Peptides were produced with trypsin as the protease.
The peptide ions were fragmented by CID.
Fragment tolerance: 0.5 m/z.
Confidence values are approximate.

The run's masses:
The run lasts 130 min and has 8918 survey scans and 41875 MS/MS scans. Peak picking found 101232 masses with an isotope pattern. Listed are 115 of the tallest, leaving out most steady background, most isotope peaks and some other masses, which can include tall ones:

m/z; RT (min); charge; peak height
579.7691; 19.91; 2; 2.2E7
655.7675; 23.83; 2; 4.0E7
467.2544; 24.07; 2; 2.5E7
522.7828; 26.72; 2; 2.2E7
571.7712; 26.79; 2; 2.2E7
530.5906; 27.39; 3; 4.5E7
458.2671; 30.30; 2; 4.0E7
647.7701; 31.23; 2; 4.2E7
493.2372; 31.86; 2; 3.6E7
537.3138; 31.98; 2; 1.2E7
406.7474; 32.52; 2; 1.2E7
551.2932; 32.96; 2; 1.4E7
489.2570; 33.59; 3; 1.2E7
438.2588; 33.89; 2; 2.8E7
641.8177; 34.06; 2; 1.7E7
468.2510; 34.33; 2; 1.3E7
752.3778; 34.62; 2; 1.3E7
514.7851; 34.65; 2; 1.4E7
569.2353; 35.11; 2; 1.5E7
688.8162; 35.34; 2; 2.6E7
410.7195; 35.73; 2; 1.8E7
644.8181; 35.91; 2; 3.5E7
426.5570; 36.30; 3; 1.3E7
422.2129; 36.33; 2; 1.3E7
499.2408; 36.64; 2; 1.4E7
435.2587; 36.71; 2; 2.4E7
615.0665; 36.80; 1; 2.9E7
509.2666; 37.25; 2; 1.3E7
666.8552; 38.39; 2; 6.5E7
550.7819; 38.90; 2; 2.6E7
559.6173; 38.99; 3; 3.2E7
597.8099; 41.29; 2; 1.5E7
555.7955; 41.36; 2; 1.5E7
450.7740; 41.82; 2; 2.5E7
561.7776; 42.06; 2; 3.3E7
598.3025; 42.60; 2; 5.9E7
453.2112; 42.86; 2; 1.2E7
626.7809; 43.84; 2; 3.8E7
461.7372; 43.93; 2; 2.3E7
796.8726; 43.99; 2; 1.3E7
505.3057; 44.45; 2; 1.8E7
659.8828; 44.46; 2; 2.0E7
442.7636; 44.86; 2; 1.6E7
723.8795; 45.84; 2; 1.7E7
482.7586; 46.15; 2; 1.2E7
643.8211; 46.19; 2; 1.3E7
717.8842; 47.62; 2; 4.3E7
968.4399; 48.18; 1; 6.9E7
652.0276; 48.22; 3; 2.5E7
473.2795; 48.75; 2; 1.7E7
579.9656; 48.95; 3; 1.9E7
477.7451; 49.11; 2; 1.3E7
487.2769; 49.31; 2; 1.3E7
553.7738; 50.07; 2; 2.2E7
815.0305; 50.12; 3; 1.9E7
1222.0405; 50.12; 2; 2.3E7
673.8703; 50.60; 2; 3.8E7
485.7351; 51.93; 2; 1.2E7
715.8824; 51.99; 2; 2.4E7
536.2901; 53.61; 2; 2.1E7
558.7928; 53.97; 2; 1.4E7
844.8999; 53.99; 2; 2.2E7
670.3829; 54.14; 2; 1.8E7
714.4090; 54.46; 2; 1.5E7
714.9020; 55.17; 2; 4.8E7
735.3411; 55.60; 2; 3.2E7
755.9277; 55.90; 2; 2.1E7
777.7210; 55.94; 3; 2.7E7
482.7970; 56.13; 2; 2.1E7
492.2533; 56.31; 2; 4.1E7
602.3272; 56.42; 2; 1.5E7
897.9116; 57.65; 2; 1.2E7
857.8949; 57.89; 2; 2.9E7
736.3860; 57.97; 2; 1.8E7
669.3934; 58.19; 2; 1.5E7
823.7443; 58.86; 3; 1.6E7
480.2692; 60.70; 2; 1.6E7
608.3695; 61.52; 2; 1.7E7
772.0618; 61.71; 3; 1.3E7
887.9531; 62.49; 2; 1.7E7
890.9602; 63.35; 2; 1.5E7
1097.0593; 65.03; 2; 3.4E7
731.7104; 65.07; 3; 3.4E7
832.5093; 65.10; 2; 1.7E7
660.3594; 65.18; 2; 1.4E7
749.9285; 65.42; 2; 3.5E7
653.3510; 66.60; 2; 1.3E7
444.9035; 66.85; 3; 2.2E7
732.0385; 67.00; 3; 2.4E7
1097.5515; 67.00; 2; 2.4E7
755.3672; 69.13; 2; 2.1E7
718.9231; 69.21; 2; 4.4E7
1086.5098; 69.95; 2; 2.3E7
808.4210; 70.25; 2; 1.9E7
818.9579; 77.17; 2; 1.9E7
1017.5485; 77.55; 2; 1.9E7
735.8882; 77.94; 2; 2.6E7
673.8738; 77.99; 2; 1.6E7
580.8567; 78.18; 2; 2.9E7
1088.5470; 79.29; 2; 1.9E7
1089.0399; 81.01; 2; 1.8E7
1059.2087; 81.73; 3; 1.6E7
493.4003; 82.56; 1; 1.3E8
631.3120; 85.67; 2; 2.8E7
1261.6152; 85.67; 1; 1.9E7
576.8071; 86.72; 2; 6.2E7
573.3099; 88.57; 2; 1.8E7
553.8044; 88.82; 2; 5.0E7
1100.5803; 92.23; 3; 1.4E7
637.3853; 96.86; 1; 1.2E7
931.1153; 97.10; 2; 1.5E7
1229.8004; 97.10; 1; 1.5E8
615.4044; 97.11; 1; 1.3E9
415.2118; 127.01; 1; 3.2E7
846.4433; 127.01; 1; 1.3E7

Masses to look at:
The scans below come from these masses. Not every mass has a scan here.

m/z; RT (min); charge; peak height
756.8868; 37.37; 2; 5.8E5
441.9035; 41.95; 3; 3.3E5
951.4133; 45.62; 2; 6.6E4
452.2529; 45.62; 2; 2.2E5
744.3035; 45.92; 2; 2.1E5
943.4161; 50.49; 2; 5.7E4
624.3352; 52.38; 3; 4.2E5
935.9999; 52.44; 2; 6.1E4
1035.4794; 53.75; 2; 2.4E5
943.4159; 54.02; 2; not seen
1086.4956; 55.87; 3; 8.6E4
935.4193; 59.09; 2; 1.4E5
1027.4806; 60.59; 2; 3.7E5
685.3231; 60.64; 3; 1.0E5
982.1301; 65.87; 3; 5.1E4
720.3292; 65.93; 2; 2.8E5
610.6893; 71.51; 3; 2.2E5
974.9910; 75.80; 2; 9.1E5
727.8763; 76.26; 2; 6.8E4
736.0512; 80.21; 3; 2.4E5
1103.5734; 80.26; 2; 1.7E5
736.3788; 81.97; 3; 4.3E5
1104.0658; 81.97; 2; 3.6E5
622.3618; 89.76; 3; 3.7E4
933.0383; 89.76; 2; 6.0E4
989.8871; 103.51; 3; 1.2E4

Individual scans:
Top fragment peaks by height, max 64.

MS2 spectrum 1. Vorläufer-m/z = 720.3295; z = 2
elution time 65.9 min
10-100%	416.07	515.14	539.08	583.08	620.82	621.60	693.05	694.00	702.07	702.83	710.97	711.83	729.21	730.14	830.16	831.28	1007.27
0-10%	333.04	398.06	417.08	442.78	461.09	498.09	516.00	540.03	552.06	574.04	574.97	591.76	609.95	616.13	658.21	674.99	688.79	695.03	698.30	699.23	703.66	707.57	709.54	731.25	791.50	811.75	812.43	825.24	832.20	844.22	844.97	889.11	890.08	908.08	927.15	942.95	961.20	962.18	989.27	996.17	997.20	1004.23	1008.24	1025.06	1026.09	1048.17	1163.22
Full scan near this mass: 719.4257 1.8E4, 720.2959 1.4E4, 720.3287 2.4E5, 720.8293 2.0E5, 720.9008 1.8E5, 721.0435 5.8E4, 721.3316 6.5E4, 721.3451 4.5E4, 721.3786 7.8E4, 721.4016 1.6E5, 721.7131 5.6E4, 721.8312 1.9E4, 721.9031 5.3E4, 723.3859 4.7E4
Leading candidate: EFDSMTPLDAWK, probability 99%
What each peak is: y2 = 333.04; y7^2+ = 416.07; b4-H2O = 461.09; b5 = 609.95; b6-H2O = 693.05; b6-H2O 13C = 694.00; y6 = 729.21; y7 = 830.16; y7 13C = 831.28; y8 = 961.20; y9 = 1048.17; y10 = 1163.22

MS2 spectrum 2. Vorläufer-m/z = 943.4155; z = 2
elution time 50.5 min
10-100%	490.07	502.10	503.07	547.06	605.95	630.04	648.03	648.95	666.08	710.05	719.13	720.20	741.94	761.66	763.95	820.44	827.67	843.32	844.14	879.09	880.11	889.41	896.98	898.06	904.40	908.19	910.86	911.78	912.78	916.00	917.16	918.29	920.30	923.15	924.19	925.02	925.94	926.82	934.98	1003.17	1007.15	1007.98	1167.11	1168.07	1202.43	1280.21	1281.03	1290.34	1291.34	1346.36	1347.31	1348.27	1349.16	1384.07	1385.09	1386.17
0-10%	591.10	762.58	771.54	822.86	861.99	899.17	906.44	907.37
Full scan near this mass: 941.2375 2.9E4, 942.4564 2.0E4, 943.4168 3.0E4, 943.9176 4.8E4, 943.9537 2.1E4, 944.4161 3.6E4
Leading candidate: SIYNQLC(cam)QDDM(ox)PMVR, probability 98%
What each peak is: y4 = 502.10; y4 13C = 503.07; b5 = 605.95; b6 = 719.13; y12^2+ = 761.66; y6 = 763.95; y13^2+ = 843.32; y7-NH3 or b7-NH3 = 861.99; y7 or b7 = 879.09; y8 or b8 = 1007.15; y9 = 1167.11; y9 13C = 1168.07; y10 = 1280.21; y10 13C = 1281.03

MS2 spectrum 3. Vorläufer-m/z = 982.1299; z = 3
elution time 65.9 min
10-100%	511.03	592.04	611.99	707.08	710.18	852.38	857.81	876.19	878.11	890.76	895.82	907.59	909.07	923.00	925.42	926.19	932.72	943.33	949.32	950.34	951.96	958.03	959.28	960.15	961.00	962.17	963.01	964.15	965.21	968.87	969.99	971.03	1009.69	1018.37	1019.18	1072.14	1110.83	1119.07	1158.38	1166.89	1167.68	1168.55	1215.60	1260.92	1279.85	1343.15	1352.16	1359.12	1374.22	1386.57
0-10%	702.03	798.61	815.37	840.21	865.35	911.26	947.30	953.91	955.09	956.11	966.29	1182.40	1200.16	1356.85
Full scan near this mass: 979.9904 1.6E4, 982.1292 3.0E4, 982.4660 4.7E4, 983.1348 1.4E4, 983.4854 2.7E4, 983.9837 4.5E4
Leading candidate: (ac)-SEDHTPAEPPVAELANATLHDGGSTVMR, probability 90%
What each peak is: b4 = 511.03; b5 = 611.99; y7 = 707.08; y25^3+ = 857.81; b8 = 909.07; y19^2+ = 969.99; y20^2+ = 1018.37; y23^2+ = 1166.89

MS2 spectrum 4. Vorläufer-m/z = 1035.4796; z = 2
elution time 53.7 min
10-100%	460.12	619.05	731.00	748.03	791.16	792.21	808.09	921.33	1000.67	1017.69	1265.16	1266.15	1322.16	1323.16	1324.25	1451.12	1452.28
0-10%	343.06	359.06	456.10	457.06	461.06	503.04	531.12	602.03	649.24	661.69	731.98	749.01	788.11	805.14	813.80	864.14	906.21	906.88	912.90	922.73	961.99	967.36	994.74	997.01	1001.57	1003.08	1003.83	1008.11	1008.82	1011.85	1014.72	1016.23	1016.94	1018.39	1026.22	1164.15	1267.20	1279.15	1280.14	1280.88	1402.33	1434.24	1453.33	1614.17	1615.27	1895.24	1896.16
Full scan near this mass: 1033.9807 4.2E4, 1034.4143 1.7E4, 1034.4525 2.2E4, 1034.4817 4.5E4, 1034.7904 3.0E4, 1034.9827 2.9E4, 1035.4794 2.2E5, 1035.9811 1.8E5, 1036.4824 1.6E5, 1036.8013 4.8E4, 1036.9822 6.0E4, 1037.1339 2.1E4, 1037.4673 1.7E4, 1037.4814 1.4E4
Leading candidate: VENLYEGPM(ox)DDPYATAIR, probability 99%
What each peak is: b3 = 343.06; y3 = 359.06; b4 = 456.10; y4 = 460.12; y4 13C = 461.06; y5 = 531.12; b5-NH3 = 602.03; b5 = 619.05; y12^2+ = 661.69; b6-NH3 = 731.00; b6-NH3 13C = 731.98; b6 = 748.03; b6 13C = 749.01; b7-NH3 = 788.11; y7 = 791.16; b7 = 805.14; y14^2+ = 808.09; y15^2+ = 864.14; y8 = 906.21; y16^2+ = 921.33; y9-H2O = 1003.08; precursor-H2O^2+ = 1026.22; b10 = 1164.15; y11 = 1265.16; y11 13C = 1266.15; b11 = 1279.15; b11 13C = 1280.14; y12 = 1322.16; y13-NH3 = 1434.24

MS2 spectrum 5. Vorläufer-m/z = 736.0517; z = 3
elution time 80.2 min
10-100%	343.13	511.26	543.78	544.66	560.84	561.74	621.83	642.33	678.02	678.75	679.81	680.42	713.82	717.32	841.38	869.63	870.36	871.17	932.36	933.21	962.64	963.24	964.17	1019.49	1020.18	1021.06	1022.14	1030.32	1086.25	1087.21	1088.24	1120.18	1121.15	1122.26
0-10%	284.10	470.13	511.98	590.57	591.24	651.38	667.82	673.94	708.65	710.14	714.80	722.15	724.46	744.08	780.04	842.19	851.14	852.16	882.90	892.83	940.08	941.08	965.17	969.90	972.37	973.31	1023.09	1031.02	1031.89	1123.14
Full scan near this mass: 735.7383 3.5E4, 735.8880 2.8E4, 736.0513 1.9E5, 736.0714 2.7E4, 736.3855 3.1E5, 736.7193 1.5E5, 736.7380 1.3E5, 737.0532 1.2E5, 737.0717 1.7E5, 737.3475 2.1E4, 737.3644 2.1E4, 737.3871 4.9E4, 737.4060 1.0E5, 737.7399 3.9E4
Leading candidate: VYC(cam)PLFAIGVPGDFNGGVPVK, probability 90%
What each peak is: y3 = 343.13; y11^2+ = 543.78; b10^2+ = 560.84; y13^2+ = 621.83; y14^2+ = 678.02; y15^2+ = 713.82; b6 = 780.04; b7 = 851.14; b17^2+ = 882.90; y9 or b18^2+ = 932.36; b20^2+ = 1030.32; y11 = 1086.25; b10 = 1120.18

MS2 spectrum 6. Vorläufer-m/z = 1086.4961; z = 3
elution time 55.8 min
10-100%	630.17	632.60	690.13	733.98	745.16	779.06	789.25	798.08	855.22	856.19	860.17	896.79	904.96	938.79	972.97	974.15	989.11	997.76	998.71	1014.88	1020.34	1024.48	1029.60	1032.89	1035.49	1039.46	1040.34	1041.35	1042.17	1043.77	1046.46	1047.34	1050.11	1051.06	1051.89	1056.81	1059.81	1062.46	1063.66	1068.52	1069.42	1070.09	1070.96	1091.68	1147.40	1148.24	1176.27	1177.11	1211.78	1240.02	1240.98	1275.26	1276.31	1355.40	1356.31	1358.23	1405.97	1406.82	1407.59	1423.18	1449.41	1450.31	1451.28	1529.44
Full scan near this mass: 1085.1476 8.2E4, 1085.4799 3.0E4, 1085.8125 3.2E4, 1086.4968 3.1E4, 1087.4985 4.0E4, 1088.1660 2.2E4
Leading candidate: AGAC(cam)STC(cam)AGQLVSGEVDQSDGSFLDDNQIKK, probability 99%
What each peak is: y13^2+ = 733.98; y14^2+ = 798.08; b18^2+ = 896.79; y16^2+ = 904.96; b20^2+ or y18^2+ = 997.76; y28^3+ = 1020.34; y19^2+ = 1041.35; y22^2+ = 1211.78; y23^2+ = 1240.02; y25^2+ = 1355.40; y26^2+ = 1405.97; b15 or y27^2+ = 1449.41

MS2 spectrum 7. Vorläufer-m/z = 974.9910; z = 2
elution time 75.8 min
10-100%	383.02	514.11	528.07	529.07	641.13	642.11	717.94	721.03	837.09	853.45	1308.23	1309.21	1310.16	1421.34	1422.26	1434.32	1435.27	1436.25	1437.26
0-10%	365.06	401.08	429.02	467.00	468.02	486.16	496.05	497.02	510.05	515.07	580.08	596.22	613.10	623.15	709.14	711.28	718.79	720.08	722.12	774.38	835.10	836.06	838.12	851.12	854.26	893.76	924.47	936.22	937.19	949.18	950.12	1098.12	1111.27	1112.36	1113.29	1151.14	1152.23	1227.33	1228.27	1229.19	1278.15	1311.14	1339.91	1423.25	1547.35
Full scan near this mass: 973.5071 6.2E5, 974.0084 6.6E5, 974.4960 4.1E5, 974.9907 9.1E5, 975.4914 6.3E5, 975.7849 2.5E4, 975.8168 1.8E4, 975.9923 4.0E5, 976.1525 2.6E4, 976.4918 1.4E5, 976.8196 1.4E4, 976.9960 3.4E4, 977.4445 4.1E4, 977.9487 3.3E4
Leading candidate: ADIEVIPIDYVNTAMER, probability 90%
What each peak is: a4 = 401.08; b4 = 429.02; b5-H2O = 510.05; b5 = 528.07; b5 13C = 529.07; a6 = 613.10; b6-H2O = 623.15; b6 = 641.13; b6 13C = 642.11; y12^2+ = 711.28; b7-H2O = 720.08; y6 = 721.03; y6 13C = 722.12; b8 = 851.12; b10-H2O = 1111.27; b11 = 1228.27; b11 13C = 1229.19; y11 = 1308.23; y11 13C = 1309.21; y12 = 1421.34; y12 13C = 1422.26

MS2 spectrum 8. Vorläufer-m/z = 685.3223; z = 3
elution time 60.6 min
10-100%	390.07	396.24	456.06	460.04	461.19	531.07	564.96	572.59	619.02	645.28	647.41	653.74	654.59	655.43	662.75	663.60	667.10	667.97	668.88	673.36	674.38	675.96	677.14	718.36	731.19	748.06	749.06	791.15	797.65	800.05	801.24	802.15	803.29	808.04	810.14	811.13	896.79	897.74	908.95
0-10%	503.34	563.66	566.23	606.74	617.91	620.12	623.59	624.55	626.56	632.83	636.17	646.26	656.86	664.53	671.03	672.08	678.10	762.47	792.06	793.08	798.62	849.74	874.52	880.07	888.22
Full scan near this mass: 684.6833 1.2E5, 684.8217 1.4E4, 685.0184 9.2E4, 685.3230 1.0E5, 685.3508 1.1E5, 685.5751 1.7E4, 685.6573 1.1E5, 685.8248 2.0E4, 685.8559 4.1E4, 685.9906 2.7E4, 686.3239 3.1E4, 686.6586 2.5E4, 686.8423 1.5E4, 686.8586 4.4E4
Against scan 4, the neutral mass is about 16.00 Da lighter. Shared peaks include that scan's b4, b5, b6, y4, y5 and y7. Shifted by that mass, divided by the ion's charge: scan 4's y12^2+ to 653.74, y14^2+ to 800.05.
Leading candidate: VENLYEGPMDDPYATAIR, probability 90%
What each peak is: b4 = 456.06; y4 = 460.04; y5 = 531.07; b5 = 619.02; b5 13C = 620.12; y12^2+ = 653.74; y13^2+ = 718.36; b6 = 748.06; b6 13C = 749.06; b13^2+ = 762.47; y7 = 791.15; y7 13C = 792.06; b14^2+ = 797.65; y14^2+ = 800.05

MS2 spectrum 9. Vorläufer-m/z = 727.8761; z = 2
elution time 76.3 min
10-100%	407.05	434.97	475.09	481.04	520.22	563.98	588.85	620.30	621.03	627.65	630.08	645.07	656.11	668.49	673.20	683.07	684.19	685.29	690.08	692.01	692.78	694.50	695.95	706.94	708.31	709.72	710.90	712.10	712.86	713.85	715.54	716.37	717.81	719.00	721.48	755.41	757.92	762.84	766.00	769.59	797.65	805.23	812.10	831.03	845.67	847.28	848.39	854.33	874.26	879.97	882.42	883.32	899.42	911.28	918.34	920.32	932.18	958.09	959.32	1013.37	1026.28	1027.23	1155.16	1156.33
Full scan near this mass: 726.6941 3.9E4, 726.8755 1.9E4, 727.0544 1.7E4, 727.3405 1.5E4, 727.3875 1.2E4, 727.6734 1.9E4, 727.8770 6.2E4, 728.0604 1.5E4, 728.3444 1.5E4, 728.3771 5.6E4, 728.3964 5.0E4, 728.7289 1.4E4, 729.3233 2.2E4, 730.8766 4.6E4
Leading candidate: LSVEDVEYLLM(ox)K, probability 90%
What each peak is: y3 or y6^2+ = 407.05; y4 = 520.22; y6 = 812.10

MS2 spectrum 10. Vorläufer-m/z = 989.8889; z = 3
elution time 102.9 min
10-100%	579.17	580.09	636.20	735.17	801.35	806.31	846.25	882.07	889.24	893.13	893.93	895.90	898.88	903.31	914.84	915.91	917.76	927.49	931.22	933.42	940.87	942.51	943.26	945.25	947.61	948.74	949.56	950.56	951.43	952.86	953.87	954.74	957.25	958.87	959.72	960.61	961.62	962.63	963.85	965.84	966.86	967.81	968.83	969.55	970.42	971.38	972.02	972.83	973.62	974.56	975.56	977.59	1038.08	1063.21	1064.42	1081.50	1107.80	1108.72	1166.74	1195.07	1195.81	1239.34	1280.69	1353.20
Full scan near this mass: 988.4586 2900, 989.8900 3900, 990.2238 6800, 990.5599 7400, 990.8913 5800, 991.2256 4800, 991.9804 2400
Leading candidate: EGASLVEVVQQVKPDVLLGLSAVGGLFSR, probability 70%
What each peak is: y5 = 579.17; y6 = 636.20; y7 = 735.17; y16^2+ = 801.35; y8 = 806.31; y9 = 893.13; y18^2+ = 914.84; b18^2+ = 952.86; b20^2+ = 1038.08; b21^2+ = 1081.50; b23^2+ = 1166.74; b24^2+ = 1195.07; b26^2+ = 1280.69

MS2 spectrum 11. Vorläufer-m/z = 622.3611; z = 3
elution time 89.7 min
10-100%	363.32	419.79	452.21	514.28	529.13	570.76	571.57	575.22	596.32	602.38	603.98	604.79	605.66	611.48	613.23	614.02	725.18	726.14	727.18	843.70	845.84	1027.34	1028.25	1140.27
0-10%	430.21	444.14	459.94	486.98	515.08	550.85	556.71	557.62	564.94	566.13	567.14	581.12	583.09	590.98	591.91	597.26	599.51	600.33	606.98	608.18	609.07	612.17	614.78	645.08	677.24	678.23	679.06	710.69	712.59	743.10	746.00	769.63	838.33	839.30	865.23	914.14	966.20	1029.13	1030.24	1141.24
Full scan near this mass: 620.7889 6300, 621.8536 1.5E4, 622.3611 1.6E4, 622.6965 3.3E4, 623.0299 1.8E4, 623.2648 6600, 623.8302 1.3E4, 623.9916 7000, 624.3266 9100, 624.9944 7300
Leading candidate: LPYDWAPAILPVQILR, probability 90%
What each peak is: y6^2+ = 363.32; y7^2+ = 419.79; b9^2+ = 514.28; y4 = 529.13; b10^2+ = 570.76; y11^2+ = 596.32; y6 = 725.18; y6 13C = 726.14; y7 = 838.33; b15^2+ = 845.84; b8 = 914.14; b9 = 1027.34; b10 = 1140.27

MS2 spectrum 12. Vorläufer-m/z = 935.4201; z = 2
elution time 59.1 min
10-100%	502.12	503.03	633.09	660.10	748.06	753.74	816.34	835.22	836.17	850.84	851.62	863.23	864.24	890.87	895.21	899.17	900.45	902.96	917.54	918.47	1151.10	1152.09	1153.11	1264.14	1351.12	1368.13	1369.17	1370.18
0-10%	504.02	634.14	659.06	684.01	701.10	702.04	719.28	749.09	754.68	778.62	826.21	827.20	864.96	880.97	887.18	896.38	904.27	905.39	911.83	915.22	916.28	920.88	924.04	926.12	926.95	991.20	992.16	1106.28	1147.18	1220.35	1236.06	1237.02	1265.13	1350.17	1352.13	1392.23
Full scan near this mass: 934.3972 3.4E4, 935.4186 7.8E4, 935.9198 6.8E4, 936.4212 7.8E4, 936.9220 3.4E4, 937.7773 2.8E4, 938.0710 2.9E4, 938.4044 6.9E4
Against scan 2, this peptide measures about 15.99 Da lighter. Recurring here: scan 2's b6 and y4. Moved by the same mass, divided by the ion's charge: that scan's y6 to 748.06, y9 to 1151.10, y10 to 1264.14, y12^2+ to 753.74, y13^2+ to 835.22.
Leading candidate: SIYNQLC(cam)QDDMPMVR, probability 99%
What each peak is: y4 = 502.12; y4 13C = 503.03; y5 = 633.09; b6-H2O = 701.10; b6-NH3 = 702.04; b6 = 719.28; y6 = 748.06; y6 13C = 749.09; y12^2+ = 753.74; y13^2+ = 835.22; y7 = 863.23; precursor-H2O^2+ = 926.12; y8 = 991.20; y9 = 1151.10; b10-NH3 = 1220.35; y10 = 1264.14; y10 13C = 1265.13; b11-H2O = 1350.17; b11-NH3 = 1351.12; b11-NH3 13C = 1352.13; b11 = 1368.13; b11 13C = 1369.17; y11 = 1392.23

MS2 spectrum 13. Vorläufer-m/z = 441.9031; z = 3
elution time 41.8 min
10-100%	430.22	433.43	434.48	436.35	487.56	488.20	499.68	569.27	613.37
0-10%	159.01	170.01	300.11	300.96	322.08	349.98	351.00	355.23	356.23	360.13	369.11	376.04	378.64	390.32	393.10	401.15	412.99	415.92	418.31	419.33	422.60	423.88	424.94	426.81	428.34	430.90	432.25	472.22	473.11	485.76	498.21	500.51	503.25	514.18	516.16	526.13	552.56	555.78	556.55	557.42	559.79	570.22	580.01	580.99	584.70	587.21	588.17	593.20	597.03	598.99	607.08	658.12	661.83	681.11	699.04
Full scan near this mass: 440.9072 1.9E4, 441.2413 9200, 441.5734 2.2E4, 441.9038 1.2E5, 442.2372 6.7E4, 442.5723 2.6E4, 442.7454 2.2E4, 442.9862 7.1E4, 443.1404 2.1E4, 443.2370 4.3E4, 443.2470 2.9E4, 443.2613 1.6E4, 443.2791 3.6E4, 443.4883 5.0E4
Leading candidate: WYHHIDALLR, probability 98%
What each peak is: b2 = 349.98; y3 = 401.15; y4 = 472.22; y8^2+ = 487.56; y9^2+ = 569.27; y5 = 587.21

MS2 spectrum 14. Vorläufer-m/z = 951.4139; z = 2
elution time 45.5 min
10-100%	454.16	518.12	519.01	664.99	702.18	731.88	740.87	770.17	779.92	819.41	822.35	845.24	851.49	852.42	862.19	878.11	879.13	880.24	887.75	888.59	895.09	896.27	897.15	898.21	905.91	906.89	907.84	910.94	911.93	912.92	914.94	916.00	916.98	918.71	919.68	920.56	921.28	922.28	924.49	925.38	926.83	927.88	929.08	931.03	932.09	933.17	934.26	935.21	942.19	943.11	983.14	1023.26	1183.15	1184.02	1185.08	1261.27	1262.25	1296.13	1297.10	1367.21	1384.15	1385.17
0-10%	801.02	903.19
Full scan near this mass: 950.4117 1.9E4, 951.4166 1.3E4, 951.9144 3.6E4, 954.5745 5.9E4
Against scan 2, this peptide measures about 16.00 Da heavier. Moved by the same mass, divided by the ion's charge: that scan's y4 to 518.12, y6 to 779.92, y9 to 1183.15, y10 to 1296.13, y13^2+ to 851.49.
Leading candidate: SIYNQLC(cam)QDDM(ox)PM(ox)VR, probability 99%
What each peak is: y4 = 518.12; y4 13C = 519.01; y5 = 664.99; b6-NH3 = 702.18; y6 = 779.92; y13^2+ = 851.49; b7-NH3 = 862.19; y7-NH3 = 878.11; y7 = 895.09; y14^2+ = 907.84; precursor-H2O^2+ = 942.19; y8 = 1023.26; y9 = 1183.15; y10 = 1296.13; y10 13C = 1297.10; b11-NH3 = 1367.21; b11 = 1384.15

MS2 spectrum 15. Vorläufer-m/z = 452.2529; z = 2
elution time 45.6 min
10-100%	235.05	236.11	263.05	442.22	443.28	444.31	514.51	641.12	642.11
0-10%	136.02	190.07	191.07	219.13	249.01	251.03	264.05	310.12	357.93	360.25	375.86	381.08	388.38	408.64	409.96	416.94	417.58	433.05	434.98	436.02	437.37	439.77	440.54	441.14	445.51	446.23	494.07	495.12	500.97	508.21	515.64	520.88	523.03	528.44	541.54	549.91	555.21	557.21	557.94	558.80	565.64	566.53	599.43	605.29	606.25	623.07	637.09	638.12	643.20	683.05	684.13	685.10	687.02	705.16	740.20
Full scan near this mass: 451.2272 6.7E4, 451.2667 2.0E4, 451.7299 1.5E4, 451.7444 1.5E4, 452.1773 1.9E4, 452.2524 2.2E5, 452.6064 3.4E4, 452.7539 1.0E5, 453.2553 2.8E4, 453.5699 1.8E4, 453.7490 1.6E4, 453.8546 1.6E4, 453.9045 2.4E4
Leading candidate: YVFIAYK, probability 95%
What each peak is: a2 = 235.05; b2 = 263.05; y2 = 310.12; y3 = 381.08; b3 = 409.96; y4 = 494.07; b4 = 523.03; y5 = 641.12; y5 13C = 642.11

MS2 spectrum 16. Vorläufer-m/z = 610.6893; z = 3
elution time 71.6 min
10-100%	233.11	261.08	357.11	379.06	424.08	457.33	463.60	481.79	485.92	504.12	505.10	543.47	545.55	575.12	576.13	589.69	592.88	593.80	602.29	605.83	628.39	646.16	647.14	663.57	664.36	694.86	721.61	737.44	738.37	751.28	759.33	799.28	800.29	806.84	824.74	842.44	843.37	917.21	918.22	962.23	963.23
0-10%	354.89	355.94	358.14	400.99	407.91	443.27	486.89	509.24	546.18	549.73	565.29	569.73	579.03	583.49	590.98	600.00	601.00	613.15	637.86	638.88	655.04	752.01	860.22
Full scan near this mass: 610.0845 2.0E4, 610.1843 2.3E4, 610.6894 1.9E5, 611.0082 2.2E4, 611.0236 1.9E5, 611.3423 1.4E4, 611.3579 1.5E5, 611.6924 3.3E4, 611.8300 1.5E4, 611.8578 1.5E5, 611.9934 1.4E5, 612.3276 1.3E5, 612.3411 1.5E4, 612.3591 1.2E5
Leading candidate: SKVPGIFAIGDVAAFPLK, probability 60%; else TKVPGIFAVGDVAAFPLK, probability 30%
What each peak is, taking the likeliest candidate: y3 = 357.11; y3 13C = 358.14; b9^2+ = 457.33; b10^2+ = 485.92; y4 = 504.12; b11^2+ = 543.47; y5 = 575.12; b12^2+ = 592.88; b13^2+ = 628.39; y6 = 646.16; y6 13C = 647.14; b14^2+ = 664.36; b15^2+ = 737.44; b17^2+ = 842.44; y8 = 860.22; y9 = 917.21; y9 13C = 918.22

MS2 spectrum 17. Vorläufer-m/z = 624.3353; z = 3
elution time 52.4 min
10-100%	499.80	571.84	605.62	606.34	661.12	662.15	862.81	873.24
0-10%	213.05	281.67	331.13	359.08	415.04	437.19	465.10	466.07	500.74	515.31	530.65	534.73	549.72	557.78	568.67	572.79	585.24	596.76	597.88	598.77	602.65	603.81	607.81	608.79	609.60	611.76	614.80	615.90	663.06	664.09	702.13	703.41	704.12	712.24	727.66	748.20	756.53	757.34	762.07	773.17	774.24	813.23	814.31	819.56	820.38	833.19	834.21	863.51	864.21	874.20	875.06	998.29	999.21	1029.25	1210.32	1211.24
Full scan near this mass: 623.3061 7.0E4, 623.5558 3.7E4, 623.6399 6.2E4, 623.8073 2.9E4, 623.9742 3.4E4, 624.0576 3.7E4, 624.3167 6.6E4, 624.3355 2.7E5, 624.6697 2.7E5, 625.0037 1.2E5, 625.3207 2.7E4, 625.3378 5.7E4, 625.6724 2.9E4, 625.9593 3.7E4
Leading candidate: HVEVPVPDPQADEVLVK, probability 99%
What each peak is: b6^2+ = 331.13; b4 = 465.10; b4 13C = 466.07; y9^2+ = 499.80; b10^2+ = 549.72; b11^2+ = 585.24; y11^2+ = 605.62; b6 = 661.12; b6 13C = 662.15; y7 = 773.17; b15^2+ = 813.23; b16^2+ = 862.81; b8 = 873.24; b8 13C = 874.20; y9 = 998.29; y9 13C = 999.21; y11 = 1210.32; y11 13C = 1211.24

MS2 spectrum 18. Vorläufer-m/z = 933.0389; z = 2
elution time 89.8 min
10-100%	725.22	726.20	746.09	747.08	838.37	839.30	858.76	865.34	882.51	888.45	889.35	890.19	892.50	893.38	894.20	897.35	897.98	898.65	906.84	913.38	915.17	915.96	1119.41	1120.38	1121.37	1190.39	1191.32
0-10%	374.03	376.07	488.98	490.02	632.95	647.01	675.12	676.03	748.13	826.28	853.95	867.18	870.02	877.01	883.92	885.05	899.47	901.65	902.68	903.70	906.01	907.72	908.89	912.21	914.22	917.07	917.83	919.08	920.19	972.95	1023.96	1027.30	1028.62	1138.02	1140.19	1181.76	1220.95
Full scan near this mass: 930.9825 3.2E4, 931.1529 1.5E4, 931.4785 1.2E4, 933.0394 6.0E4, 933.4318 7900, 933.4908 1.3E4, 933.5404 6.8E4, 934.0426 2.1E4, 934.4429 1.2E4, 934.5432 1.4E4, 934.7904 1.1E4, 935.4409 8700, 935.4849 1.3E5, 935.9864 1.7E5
Same neutral mass as scan 11, in a different charge state and at about the same time. Shared peaks include that scan's b8, b9, y6 and y7.
Leading candidate: LPYDWAPAILPVQILR, probability 90%
What each peak is: b3 = 374.03; b4 = 488.98; a5 = 647.01; b5 = 675.12; b5 13C = 676.03; y6 = 725.22; b6 = 746.09; b6 13C = 747.08; y7 = 838.37; y7 13C = 839.30; b8 = 914.22; b9 = 1027.30; y10 = 1119.41; y10 13C = 1120.38

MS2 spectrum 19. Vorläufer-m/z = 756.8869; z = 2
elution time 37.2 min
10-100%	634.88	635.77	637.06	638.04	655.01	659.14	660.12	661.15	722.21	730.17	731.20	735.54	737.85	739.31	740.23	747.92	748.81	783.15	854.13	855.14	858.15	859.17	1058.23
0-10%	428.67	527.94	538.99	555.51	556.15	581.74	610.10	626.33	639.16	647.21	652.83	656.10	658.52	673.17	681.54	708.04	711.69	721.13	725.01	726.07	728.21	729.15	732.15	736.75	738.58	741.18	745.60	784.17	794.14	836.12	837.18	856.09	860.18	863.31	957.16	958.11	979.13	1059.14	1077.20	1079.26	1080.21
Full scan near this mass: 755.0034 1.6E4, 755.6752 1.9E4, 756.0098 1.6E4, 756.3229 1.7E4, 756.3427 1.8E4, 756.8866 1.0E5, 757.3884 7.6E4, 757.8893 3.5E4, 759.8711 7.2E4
Leading candidate: DEPLTVQAPGTQTR, probability 90%
What each peak is: a5 = 527.94; b5-NH3 = 538.99; b5 = 556.15; y12^2+ = 634.88; b6-H2O = 637.06; b6-H2O 13C = 638.04; b6 = 655.01; b6 13C = 656.10; y6 = 659.14; y6 13C = 660.12; y7 = 730.17; y7 13C = 731.20; precursor-H2O^2+ = 747.92; b7 = 783.15; b7 13C = 784.17; b8-H2O = 836.12; b8-NH3 = 837.18; b8 = 854.13; y8 = 858.15; y10 = 1058.23; y10 13C = 1059.14

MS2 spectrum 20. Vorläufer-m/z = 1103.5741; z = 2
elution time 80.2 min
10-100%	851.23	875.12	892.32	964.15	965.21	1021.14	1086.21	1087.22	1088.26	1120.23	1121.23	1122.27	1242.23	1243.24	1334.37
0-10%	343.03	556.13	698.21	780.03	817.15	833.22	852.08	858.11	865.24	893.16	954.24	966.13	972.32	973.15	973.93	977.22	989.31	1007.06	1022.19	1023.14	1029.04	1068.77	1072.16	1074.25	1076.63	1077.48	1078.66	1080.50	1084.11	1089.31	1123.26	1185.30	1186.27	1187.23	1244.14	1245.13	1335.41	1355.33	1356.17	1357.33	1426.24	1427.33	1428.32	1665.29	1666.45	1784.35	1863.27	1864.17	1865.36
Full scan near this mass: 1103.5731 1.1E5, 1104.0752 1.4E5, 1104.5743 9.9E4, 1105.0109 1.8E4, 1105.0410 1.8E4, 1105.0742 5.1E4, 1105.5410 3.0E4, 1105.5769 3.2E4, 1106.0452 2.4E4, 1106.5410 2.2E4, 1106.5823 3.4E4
The same neutral mass as scan 5, in a different charge state and at about the same time. Shared peaks include scan 5's b6, b7, b10, y3 and y11.
Leading candidate: VYC(cam)PLFAIGVPGDFNGGVPVK, probability 99%
What each peak is: y3 = 343.03; y6 = 556.13; b6 = 780.03; y8 = 817.15; b7-H2O = 833.22; b7 = 851.23; b7 13C = 852.08; y18^2+ = 892.32; b8 = 964.15; b8 13C = 965.21; y10 = 989.31; b9 = 1021.14; b9 13C = 1022.19; y11 = 1086.21; y11 13C = 1087.22; b10 = 1120.23; b10 13C = 1121.23; y12 = 1185.30; y12 13C = 1186.27; y13 = 1242.23; y13 13C = 1243.24; y14 = 1355.33; y14 13C = 1356.17

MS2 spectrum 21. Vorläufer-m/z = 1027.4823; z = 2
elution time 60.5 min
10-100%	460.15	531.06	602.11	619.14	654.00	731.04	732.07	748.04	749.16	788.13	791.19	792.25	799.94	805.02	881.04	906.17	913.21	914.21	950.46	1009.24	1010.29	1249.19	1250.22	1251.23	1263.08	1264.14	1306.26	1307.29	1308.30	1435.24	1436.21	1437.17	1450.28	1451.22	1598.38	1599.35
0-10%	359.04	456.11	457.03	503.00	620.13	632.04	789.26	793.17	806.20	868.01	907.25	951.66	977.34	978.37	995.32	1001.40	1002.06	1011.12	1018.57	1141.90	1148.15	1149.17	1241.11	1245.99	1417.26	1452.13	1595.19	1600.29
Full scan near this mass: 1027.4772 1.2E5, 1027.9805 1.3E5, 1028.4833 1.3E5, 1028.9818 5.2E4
The same neutral mass as scan 8, in a different charge state and at about the same time. Shared peaks include scan 8's b4, b5, b6, y4, y5, y7 and y14^2+.
Leading candidate: VENLYEGPMDDPYATAIR, probability 99%
What each peak is: y3 = 359.04; b4 = 456.11; y4 = 460.15; y5 = 531.06; b5-NH3 = 602.11; b5 = 619.14; b5 13C = 620.13; b6-NH3 = 731.04; b6-NH3 13C = 732.07; b6 = 748.04; b6 13C = 749.16; b7-NH3 = 788.13; b7-NH3 13C = 789.26; y7 = 791.19; y7 13C = 792.25; y14^2+ = 799.94; b7 = 805.02; b7 13C = 806.20; y8 = 906.17; y8 13C = 907.25; y16^2+ = 913.21; b10 = 1148.15; b10 13C = 1149.17; y11 = 1249.19; y11 13C = 1250.22; b11 = 1263.08; b11 13C = 1264.14; y12 = 1306.26; y12 13C = 1307.29; y13-H2O = 1417.26; y13 = 1435.24; y13 13C = 1436.21; y14 = 1598.38; y14 13C = 1599.35

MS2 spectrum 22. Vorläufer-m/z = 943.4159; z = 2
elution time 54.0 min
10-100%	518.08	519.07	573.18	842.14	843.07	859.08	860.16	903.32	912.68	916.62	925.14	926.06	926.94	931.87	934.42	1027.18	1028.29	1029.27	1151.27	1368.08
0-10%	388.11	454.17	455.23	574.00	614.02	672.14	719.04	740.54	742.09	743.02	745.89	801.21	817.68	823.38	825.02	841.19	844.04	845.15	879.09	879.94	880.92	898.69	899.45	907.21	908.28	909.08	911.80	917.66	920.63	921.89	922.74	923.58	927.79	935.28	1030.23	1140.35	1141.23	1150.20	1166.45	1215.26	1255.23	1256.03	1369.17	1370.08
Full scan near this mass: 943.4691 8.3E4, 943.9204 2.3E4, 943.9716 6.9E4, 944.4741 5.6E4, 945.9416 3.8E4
Leading candidate: SIYNQLC(cam)QDDMPM(ox)VR, probability 85%
What each peak is: y4 = 518.08; y4 13C = 519.07; precursor-H2O^2+ = 934.42

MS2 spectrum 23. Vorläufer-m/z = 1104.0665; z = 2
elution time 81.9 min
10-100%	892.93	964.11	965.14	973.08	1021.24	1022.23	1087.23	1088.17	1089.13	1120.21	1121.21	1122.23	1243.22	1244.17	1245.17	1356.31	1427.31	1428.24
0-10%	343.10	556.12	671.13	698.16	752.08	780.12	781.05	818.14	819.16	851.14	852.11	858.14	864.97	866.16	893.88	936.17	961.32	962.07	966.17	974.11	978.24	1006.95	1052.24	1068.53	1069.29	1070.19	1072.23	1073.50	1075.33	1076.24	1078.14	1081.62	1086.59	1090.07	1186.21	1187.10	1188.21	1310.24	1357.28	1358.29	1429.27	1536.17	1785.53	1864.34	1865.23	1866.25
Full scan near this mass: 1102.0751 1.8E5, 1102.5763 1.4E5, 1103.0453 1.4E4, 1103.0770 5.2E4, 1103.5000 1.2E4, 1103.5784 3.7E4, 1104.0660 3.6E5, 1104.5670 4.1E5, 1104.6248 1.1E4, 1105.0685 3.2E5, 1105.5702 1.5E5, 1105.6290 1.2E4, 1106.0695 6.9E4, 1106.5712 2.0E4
Compared with scan 20, this peptide measures about 0.98 Da heavier. The peaks in common include that scan's b6, b7, b8, b9, b10, y3 and y6.
Leading candidate: VYC(cam)PLFAIGVPGDFN(deam)GGVPVK, probability 95%
What each peak is: y3 = 343.10; y6 = 556.12; y7 = 671.13; a6 = 752.08; b6 = 780.12; y8 = 818.14; b7 = 851.14; b7 13C = 852.11; y18^2+ = 892.93; a8 = 936.17; b8 = 964.11; b8 13C = 965.14; y10-NH3 or y19^2+ = 973.08; b9 = 1021.24; y11-NH3 = 1070.19; y11 = 1087.23; y11 13C = 1088.17; b10 = 1120.21; b10 13C = 1121.21; y12 = 1186.21; y12 13C = 1187.10; y13 = 1243.22; y13 13C = 1244.17; y14 = 1356.31; y14 13C = 1357.28; y15 = 1427.31; y15 13C = 1428.24

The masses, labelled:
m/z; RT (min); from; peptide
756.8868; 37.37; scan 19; DEPLTVQAPGTQTR
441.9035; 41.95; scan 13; WYHHIDALLR
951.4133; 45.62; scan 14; SIYNQLC(cam)QDDM(ox)PM(ox)VR
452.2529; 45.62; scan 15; YVFIAYK
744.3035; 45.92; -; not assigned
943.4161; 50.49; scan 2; SIYNQLC(cam)QDDM(ox)PMVR
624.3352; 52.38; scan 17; HVEVPVPDPQADEVLVK
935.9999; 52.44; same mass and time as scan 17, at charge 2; HVEVPVPDPQADEVLVK
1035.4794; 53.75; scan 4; VENLYEGPM(ox)DDPYATAIR
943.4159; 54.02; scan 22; SIYNQLC(cam)QDDMPM(ox)VR
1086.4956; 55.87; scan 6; AGAC(cam)STC(cam)AGQLVSGEVDQSDGSFLDDNQIKK
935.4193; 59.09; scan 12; SIYNQLC(cam)QDDMPMVR
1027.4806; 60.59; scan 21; VENLYEGPMDDPYATAIR
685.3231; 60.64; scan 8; VENLYEGPMDDPYATAIR
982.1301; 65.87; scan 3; (ac)-SEDHTPAEPPVAELANATLHDGGSTVMR
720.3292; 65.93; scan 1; EFDSMTPLDAWK
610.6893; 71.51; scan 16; SKVPGIFAIGDVAAFPLK (uncertain)
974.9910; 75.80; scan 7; ADIEVIPIDYVNTAMER
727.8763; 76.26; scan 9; LSVEDVEYLLM(ox)K
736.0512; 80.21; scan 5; VYC(cam)PLFAIGVPGDFNGGVPVK
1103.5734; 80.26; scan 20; VYC(cam)PLFAIGVPGDFNGGVPVK
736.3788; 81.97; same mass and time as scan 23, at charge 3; VYC(cam)PLFAIGVPGDFN(deam)GGVPVK
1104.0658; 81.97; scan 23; VYC(cam)PLFAIGVPGDFN(deam)GGVPVK
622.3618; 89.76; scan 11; LPYDWAPAILPVQILR
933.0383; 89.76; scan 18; LPYDWAPAILPVQILR
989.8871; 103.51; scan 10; EGASLVEVVQQVKPDVLLGLSAVGGLFSR (uncertain)